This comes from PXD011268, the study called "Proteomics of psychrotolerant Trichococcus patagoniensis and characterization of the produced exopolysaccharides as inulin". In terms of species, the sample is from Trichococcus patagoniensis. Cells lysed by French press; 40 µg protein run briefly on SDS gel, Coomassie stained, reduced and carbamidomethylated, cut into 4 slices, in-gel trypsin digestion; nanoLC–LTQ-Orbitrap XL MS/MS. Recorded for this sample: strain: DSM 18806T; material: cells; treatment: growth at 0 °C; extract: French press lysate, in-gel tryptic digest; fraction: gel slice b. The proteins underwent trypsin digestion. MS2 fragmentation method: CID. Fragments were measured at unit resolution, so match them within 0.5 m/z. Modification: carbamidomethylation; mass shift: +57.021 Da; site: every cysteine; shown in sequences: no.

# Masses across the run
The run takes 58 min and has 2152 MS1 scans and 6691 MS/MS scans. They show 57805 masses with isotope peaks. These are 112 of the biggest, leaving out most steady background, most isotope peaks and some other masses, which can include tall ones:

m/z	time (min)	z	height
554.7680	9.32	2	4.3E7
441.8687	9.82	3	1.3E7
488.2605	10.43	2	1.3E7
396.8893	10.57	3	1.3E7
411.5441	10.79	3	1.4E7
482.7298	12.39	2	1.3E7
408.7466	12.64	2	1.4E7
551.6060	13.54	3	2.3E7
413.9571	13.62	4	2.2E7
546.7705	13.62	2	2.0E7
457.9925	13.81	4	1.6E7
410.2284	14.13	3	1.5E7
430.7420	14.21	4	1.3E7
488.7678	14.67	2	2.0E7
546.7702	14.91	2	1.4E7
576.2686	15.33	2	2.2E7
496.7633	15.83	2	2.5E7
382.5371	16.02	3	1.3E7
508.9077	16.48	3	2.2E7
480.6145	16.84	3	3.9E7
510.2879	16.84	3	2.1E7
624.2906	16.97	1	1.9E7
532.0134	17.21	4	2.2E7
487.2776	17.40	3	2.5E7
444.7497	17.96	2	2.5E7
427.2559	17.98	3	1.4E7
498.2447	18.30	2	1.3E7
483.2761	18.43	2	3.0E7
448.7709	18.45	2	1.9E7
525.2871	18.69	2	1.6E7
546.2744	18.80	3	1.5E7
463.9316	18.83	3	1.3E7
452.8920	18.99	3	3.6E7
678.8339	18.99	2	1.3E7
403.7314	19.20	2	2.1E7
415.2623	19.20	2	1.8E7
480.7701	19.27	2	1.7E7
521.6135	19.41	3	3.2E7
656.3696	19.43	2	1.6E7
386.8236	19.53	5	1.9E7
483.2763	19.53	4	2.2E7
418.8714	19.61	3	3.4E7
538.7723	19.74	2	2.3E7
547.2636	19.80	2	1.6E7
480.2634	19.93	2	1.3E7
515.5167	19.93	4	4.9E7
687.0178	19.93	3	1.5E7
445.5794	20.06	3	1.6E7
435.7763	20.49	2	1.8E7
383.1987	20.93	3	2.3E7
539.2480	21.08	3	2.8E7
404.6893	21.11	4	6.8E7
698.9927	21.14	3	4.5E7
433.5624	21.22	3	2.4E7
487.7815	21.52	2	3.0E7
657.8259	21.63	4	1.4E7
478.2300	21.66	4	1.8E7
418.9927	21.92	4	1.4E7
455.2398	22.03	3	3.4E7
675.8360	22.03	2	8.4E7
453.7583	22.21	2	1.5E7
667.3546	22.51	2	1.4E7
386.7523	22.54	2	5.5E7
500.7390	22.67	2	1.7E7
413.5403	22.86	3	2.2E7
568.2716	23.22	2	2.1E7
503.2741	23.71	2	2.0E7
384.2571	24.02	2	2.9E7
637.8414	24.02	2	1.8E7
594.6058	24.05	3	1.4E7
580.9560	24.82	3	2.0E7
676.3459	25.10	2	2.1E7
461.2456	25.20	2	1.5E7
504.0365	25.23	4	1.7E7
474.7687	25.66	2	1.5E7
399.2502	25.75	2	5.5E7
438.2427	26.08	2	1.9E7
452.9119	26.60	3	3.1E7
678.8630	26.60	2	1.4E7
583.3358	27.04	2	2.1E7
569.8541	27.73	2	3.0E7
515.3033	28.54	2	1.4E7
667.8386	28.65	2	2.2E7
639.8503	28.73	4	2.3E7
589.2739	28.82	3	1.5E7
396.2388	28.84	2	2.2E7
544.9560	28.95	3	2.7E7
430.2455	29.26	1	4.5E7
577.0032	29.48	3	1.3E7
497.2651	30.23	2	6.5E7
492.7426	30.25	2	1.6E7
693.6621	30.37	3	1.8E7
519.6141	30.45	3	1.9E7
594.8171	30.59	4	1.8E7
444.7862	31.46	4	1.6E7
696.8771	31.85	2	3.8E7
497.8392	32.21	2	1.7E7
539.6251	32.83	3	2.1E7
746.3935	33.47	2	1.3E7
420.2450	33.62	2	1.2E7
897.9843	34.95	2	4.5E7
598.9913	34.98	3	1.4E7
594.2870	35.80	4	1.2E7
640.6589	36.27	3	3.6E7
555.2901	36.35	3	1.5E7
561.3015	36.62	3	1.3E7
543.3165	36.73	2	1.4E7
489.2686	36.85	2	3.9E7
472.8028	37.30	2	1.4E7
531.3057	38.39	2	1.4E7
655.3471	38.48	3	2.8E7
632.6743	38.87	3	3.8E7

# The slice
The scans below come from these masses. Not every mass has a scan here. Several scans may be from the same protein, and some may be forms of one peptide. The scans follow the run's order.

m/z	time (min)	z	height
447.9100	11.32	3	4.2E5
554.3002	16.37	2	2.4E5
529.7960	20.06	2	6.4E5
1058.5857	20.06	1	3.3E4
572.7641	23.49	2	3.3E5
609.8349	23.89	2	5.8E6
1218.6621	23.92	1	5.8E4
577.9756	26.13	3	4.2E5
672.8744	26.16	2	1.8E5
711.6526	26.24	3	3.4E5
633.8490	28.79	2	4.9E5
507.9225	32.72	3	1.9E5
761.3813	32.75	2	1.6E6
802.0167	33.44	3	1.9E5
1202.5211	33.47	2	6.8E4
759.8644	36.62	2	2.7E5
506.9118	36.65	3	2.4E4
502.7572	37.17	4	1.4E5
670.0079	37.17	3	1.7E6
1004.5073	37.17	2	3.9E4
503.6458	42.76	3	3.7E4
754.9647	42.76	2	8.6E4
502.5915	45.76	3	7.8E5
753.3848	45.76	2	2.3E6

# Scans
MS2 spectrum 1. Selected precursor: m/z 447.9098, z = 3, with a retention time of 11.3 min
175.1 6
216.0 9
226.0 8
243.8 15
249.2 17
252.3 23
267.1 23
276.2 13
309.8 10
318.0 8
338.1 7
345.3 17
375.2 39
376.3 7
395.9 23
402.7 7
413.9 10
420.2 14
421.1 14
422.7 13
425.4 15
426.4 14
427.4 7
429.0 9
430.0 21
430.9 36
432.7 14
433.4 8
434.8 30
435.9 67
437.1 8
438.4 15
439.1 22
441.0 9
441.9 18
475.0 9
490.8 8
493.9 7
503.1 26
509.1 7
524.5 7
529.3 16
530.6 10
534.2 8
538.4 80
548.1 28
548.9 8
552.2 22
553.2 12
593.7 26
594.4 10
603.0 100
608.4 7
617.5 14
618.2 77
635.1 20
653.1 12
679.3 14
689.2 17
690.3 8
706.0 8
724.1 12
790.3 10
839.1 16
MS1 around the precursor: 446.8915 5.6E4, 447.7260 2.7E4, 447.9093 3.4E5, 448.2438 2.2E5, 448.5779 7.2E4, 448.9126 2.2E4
Peptide: HEATLTADKVTR, high
Fragment assignments:
mz,ion
603.0,y11++
538.4,y10++
618.2,y5+
375.2,y3+
503.1,y4+
267.1,b2+
395.9,y7++
252.3,y4++
439.1,b4+
552.2,b5+
441.9,precursor-H2O+++
345.3,y6++
689.2,y6+
420.2,b8++
276.2,y2+
724.1,b7+
653.1,b6+
790.3,y7+
690.3,y6+ M+1
376.3,y3+ M+1
338.1,b3+
493.9,y9-H2O++
175.1,y1+

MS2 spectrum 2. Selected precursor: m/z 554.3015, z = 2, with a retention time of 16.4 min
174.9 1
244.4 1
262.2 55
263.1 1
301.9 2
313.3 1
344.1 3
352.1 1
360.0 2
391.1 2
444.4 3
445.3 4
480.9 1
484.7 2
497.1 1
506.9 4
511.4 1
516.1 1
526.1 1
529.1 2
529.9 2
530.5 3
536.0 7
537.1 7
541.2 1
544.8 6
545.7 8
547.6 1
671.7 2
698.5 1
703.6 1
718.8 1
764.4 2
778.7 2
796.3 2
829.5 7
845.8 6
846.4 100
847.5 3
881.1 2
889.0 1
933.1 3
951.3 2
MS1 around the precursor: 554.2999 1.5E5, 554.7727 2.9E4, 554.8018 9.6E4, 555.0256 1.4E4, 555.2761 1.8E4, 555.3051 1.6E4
Peptide: RGVAIAYDSR, fairly high
Fragment assignments:
mz,ion
846.4,b8+
262.2,y2+
829.5,b8-NH3+
847.5,b8+ M+1

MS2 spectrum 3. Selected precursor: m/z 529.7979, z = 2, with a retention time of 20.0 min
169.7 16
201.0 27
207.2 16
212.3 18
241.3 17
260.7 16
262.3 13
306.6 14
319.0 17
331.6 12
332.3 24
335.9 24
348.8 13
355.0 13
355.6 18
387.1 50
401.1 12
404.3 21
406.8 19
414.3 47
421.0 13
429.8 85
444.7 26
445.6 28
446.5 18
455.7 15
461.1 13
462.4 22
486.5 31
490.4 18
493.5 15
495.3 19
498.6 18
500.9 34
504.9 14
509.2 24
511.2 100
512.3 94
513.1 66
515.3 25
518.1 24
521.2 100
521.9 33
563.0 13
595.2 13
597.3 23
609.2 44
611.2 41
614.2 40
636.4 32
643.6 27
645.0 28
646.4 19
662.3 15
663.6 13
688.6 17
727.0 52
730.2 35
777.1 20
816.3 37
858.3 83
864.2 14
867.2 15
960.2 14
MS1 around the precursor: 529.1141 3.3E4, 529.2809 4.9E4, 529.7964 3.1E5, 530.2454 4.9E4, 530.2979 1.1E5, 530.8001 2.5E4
Peptide: SIQDAVIANK, high
Fragment assignments:
mz,ion
429.8,y8++
858.3,y8+
614.2,b6+
730.2,y7+
486.5,y9++
201.0,b2+
515.3,b5+
332.3,y3+

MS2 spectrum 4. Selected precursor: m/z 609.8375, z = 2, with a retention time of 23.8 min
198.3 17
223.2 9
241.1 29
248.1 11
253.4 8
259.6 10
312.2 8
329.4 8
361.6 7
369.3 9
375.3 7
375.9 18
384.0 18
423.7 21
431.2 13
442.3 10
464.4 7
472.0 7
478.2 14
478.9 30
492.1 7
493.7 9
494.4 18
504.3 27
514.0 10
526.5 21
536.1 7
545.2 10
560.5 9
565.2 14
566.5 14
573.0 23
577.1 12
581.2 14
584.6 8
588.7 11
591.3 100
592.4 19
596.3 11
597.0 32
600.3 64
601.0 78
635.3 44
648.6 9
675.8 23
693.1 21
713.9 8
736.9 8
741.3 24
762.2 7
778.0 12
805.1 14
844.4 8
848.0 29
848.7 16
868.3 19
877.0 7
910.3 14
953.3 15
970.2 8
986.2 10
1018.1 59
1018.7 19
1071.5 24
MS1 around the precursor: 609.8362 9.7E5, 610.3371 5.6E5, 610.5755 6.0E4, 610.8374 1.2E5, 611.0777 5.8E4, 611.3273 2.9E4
Peptide: TVGLAEGITETK, fairly high
Fragment assignments:
mz,ion
591.3,y5+
601.0,precursor-H2O++
741.3,b8+
592.4,y5+ M+1
953.3,b10-H2O+
478.2,y4+
248.1,y2+
442.3,b5+

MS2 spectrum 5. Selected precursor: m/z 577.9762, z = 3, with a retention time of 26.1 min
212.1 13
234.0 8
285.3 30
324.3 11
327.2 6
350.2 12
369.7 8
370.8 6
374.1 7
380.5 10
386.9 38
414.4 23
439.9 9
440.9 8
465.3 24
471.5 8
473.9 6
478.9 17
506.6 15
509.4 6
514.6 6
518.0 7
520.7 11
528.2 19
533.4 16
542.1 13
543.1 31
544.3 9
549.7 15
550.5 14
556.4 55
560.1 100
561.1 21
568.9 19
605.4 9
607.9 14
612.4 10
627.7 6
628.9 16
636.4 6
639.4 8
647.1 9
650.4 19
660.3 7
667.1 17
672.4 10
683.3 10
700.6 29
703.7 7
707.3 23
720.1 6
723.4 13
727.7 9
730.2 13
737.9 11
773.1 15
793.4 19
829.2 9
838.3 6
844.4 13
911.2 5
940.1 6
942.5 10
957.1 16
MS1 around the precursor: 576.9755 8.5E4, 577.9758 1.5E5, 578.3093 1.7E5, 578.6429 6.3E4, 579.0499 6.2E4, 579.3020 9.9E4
Peptide: M[Oxidation]EKAALLALQNGSDVR, high
Fragment assignments:
mz,ion
386.9,b7++ or b3-H2O+
543.1,b10++
628.9,y12++ or b12++
773.1,b7+
844.4,b8+
730.2,b14++
672.4,b13++
647.1,y6+
660.3,b6+

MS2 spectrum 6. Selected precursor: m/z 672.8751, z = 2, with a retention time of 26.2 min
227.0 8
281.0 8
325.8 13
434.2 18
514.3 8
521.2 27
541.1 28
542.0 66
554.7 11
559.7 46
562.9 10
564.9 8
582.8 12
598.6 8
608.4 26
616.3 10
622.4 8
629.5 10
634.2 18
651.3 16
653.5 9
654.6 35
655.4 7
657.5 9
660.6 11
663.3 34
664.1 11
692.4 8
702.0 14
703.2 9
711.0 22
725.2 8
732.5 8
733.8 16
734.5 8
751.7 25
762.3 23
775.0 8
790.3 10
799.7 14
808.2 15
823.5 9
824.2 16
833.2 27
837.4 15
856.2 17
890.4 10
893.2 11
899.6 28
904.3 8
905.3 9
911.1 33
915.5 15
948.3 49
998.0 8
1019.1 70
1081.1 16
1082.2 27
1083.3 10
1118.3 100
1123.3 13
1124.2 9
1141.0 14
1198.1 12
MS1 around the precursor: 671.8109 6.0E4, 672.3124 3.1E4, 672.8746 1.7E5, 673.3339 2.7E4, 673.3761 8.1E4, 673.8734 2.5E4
Peptide: LLVADAQLSTEGK, high
Fragment assignments:
mz,ion
1118.3,y11+
1019.1,y10+
948.3,y9+
559.7,y11++
911.1,b9+
833.2,y8+
521.2,y5+
762.3,y7+
634.2,y6+
434.2,y4+
824.2,b8+
1123.3,b11-H2O+
893.2,b9-H2O+
616.3,y12++
1124.2,b11-H2O+ M+1
227.0,b2+

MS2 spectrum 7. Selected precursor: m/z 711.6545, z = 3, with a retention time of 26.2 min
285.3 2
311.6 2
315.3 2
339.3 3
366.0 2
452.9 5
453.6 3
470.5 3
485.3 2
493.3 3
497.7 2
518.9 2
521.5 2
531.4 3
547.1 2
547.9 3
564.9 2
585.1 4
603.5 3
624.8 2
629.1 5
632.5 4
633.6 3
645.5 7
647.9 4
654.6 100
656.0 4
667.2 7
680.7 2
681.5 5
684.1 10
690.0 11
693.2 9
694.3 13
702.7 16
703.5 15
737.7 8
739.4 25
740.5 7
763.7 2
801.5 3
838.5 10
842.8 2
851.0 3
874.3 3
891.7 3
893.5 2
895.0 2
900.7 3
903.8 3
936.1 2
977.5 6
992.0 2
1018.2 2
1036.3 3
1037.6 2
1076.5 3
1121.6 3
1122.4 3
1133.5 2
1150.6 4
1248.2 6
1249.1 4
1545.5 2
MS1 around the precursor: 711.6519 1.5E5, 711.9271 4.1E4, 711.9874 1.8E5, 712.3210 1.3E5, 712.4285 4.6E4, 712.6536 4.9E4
Peptide: QALTM[Oxidation]CM[Oxidation]GFGCNAAGVVGTR, low
Fragment assignments:
mz,ion
702.7,b12++
693.2,b12-H2O++ or a6+
737.7,b13++
1545.5,b14+
285.3,a3+

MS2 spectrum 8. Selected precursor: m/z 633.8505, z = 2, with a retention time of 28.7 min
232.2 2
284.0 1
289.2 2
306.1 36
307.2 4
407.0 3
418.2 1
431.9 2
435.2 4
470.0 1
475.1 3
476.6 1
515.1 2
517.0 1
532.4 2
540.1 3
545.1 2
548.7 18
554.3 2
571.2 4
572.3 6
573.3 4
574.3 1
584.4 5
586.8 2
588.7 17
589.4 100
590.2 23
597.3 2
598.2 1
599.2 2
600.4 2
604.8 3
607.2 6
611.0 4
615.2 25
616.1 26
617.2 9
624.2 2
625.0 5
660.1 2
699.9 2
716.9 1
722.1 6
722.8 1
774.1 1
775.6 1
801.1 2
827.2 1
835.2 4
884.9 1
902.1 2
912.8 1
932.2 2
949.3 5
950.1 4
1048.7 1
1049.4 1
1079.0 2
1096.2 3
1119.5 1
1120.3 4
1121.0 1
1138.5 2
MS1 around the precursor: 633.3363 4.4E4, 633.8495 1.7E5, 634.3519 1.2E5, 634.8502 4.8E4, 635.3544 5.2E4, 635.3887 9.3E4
Peptide: VAFNLDKNFAK, high
Fragment assignments:
mz,ion
548.7,y9++
722.1,y6+
607.2,y5+
949.3,y8+
835.2,y7+
1120.3,b10+
1096.2,y9+
475.1,y8++
932.2,y8-NH3+

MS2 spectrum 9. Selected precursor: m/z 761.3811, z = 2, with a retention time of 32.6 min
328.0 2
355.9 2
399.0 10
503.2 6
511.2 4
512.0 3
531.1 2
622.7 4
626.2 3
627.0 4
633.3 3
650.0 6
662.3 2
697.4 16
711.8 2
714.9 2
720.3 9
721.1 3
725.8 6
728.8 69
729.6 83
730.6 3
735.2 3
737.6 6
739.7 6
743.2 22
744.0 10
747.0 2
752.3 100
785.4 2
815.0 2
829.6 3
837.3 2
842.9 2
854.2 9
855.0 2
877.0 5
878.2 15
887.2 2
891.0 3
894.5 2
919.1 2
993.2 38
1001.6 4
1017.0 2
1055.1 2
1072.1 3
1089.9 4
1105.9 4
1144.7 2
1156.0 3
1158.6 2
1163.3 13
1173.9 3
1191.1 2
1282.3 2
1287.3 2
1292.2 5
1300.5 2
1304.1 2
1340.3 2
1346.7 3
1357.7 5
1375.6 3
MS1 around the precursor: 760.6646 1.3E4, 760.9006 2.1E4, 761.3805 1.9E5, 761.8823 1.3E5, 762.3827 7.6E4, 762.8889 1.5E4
Peptide: QTEGLDDLM[Oxidation]ATLAK, high
Fragment assignments:
mz,ion
752.3,precursor-H2O++
993.2,y9+
697.4,y13++
878.2,y8+
1163.3,y11+
399.0,b4-NH3+
854.2,b8-H2O+
503.2,y5+
650.0,y6+
627.0,b6-NH3+
511.2,b5-H2O+
626.2,b6-H2O+
1072.1,b10-H2O+
855.0,b8-H2O+ M+1

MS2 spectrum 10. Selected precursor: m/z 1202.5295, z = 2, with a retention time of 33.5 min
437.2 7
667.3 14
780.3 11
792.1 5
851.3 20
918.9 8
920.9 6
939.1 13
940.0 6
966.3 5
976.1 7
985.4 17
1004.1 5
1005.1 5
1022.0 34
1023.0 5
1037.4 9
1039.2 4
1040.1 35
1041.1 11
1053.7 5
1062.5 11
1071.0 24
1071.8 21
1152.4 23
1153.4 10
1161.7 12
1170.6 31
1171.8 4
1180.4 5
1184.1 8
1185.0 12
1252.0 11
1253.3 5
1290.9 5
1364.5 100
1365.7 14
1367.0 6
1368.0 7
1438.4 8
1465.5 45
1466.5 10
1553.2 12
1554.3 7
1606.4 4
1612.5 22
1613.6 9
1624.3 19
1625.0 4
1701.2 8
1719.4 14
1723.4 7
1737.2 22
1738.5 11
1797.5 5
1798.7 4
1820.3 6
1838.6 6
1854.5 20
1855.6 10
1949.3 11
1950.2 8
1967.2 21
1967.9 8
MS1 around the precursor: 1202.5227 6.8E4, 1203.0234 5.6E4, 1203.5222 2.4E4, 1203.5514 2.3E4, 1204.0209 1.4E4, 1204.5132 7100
Peptide: VYGDDGGQM[Oxidation]TPDDADALTEYVR, high
Fragment assignments:
mz,ion
1364.5,y12+
1465.5,y13+
1040.1,b10+
1022.0,b10-H2O+
1152.4,y10+
1612.5,y14+
1071.8,y20++
851.3,y7+
1854.5,y17+
1624.3,b16+
985.4,y18++
1365.7,y12+ M+1
667.3,y5+
1719.4,b17-H2O+
939.1,b9+
1553.2,b15+
780.3,y6+
1041.1,b10+ M+1
1062.5,y20-H2O++
1252.0,b12+
1855.6,y17+ M+1
1466.5,y13+ M+1
1153.4,y10+ M+1
1613.6,y14+ M+1
1037.4,y9+
1438.4,b14+
918.9,y17-H2O++
1723.4,y15-NH3+
1554.3,b15+ M+1
437.2,y3+
1838.6,b18+
940.0,b9+ M+1
792.1,b8+
1797.5,y16+
966.3,y8+
1023.0,b10-H2O+ M+1
1606.4,b16-H2O+
1798.7,y16+ M+1

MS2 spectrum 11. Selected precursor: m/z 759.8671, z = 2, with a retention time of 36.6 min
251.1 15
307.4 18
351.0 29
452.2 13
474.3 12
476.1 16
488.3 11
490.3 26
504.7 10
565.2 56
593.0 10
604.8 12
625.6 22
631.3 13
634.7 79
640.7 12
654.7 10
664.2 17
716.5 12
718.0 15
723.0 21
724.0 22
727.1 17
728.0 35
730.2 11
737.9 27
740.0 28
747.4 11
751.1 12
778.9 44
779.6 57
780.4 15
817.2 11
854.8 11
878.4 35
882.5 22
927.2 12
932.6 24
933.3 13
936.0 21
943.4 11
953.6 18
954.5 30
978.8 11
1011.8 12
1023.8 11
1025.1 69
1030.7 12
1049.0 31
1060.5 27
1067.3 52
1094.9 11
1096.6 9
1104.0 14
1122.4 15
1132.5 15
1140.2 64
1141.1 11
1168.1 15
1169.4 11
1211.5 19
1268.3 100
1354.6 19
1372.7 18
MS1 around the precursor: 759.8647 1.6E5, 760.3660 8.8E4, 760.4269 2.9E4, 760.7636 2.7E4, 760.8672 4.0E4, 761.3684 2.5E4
Peptide: SYGADM[Oxidation]VDVLTGFK, high
Fragment assignments:
mz,ion
1268.3,y12+
634.7,y12++
1025.1,y9+
1140.2,y10+
779.6,y7+
565.2,y5+
1067.3,b10+
878.4,y8+
351.0,y3+ or a4+
740.0,b7+
1211.5,y11+
664.2,y6+
476.1,b5-H2O+
780.4,y7+ M+1
251.1,b2+
1122.4,y10-H2O+
452.2,y4+
1141.1,y10+ M+1

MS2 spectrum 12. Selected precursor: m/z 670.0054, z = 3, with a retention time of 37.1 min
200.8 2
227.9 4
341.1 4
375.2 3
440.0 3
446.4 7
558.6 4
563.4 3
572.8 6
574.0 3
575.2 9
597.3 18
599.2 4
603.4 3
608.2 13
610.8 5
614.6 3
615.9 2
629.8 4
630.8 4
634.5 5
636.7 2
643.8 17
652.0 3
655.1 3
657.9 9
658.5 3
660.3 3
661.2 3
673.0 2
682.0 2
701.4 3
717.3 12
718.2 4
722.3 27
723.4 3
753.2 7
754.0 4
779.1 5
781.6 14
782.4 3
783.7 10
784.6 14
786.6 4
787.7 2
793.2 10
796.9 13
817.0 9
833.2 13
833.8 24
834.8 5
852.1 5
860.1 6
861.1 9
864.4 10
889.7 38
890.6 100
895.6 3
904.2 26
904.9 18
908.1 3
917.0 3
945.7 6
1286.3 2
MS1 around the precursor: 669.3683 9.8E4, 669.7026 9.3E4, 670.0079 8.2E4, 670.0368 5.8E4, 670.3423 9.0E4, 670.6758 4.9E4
Peptide: AESQSAVDEKVAAFEASIR, high
Fragment assignments:
mz,ion
722.3,y6+
904.2,y17++
643.8,b13++
781.6,b15++
608.2,b12++
796.9,y15++
717.3,b14++
864.4,y8+
793.2,y7+
575.2,y5+
861.1,y16++ or b17++
446.4,y4+
753.2,y14++
572.8,b11++
610.8,y11++
723.4,y6+ M+1
375.2,y3+
655.1,b7-H2O+

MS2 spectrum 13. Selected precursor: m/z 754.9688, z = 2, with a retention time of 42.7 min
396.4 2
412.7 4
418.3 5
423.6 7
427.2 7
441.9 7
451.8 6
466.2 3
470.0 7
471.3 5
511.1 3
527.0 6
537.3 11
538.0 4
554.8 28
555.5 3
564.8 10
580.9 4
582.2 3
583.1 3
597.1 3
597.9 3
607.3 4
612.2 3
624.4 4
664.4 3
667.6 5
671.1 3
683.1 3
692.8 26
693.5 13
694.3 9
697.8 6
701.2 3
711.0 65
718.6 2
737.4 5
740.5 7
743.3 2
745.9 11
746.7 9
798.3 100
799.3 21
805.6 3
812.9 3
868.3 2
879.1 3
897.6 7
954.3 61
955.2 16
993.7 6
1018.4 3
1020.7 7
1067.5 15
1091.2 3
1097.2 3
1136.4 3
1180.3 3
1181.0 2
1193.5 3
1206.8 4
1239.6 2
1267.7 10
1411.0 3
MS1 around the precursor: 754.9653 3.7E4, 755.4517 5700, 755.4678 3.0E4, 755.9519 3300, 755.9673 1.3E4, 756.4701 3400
Peptide: LQSLLGVPVIATAAR, high
Fragment assignments:
mz,ion
798.3,y8+
711.0,b7+
954.3,y10+
799.3,y8+ M+1
955.2,y10+ M+1
1067.5,y11+
537.3,b5-H2O+
745.9,precursor-H2O++
1267.7,y13+
1020.7,b10+
701.2,y7+
612.2,b6+

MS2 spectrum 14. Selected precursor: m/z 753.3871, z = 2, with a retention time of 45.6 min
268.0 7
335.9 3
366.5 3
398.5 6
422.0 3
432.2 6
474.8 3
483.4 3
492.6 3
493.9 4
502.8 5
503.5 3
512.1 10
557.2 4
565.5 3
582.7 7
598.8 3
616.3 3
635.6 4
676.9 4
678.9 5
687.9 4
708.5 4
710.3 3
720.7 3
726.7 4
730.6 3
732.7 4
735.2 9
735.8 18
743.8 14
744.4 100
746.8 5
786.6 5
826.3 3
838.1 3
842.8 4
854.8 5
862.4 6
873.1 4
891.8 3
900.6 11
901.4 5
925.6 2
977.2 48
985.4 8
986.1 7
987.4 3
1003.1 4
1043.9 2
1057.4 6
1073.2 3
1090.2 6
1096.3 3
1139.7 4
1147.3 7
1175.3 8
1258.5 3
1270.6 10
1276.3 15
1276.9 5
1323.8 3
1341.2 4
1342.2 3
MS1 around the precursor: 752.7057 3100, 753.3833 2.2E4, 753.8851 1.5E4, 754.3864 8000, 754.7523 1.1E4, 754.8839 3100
Peptide: QTEGLDDLMATLAK, high
Fragment assignments:
mz,ion
744.4,precursor-H2O++
977.2,y9+
1276.3,y12+
512.1,b5-NH3+
1270.6,b12-H2O+
1175.3,b11+
985.4,b9-H2O+
862.4,y8+
432.2,y4+
1057.4,b10-NH3+
1003.1,b9+
1258.5,y12-H2O+

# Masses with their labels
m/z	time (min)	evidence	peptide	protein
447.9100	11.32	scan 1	HEATLTADKVTR	Phosphomannomutase (A0A2T5IQT0)
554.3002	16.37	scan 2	RGVAIAYDSR	Phosphoglucomutase (A0A2T5IMG8)
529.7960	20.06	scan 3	SIQDAVIANK	Phosphomannomutase (A0A2T5IQT0)
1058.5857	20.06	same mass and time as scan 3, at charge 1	SIQDAVIANK	Phosphomannomutase (A0A2T5IQT0)
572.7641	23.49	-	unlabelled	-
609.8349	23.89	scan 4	TVGLAEGITETK	Ferrous iron transport protein B (A0A2T5IL21)
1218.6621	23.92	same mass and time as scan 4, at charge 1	TVGLAEGITETK	Ferrous iron transport protein B (A0A2T5IL21)
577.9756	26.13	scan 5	M[Oxidation]EKAALLALQNGSDVR	Phosphomannomutase (A0A2T5IQT0)
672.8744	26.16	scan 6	LLVADAQLSTEGK	Phosphomannomutase (A0A2T5IQT0)
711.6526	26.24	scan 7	QALTM[Oxidation]CM[Oxidation]GFGCNAAGVVGTR (uncertain)	Ferrous iron transport protein B (A0A2T5IL21), if the peptide is right
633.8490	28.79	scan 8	VAFNLDKNFAK	Ferrous iron transport protein B (A0A2T5IL21)
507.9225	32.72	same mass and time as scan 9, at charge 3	QTEGLDDLM[Oxidation]ATLAK	Ferrous iron transport protein B (A0A2T5IL21)
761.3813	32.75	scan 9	QTEGLDDLM[Oxidation]ATLAK	Ferrous iron transport protein B (A0A2T5IL21)
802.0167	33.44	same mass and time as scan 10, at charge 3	VYGDDGGQM[Oxidation]TPDDADALTEYVR	Phosphoglucomutase (A0A2T5IMG8)
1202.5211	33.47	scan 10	VYGDDGGQM[Oxidation]TPDDADALTEYVR	Phosphoglucomutase (A0A2T5IMG8)
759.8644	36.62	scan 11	SYGADM[Oxidation]VDVLTGFK	Phosphoglucomutase (A0A2T5IMG8)
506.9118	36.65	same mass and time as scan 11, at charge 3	SYGADM[Oxidation]VDVLTGFK	Phosphoglucomutase (A0A2T5IMG8)
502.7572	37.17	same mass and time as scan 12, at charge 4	AESQSAVDEKVAAFEASIR	Phosphoglucomutase (A0A2T5IMG8)
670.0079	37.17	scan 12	AESQSAVDEKVAAFEASIR	Phosphoglucomutase (A0A2T5IMG8)
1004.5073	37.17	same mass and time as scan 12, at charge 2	AESQSAVDEKVAAFEASIR	Phosphoglucomutase (A0A2T5IMG8)
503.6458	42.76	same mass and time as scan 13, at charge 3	LQSLLGVPVIATAAR	Ferrous iron transport protein B (A0A2T5IL21)
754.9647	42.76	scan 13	LQSLLGVPVIATAAR	Ferrous iron transport protein B (A0A2T5IL21)
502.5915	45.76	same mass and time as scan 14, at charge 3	QTEGLDDLMATLAK	Ferrous iron transport protein B (A0A2T5IL21)
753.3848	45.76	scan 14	QTEGLDDLMATLAK	Ferrous iron transport protein B (A0A2T5IL21)

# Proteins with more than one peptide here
- Scans 1, 3, 5 and 6: 4 peptides of Phosphomannomutase (C8U37_10129, A0A2T5IQT0). These scans cover residues 2-17, 26-37, 254-263 and 382-394 of its 511 residues.
- Scans 2, 10, 11 and 12: 4 peptides of Phosphoglucomutase (C8U37_106131, A0A2T5IMG8). These scans cover residues 86-95, 157-178, 370-383 and 552-570 of its 575 residues.
- Scans 4, 8, 9, 13 and 14: 4 peptides of Ferrous iron transport protein B (C8U37_10876, A0A2T5IL21). These scans cover residues 47-58, 143-171 and 329-339 of its 632 residues. Scan 7 may belong here too.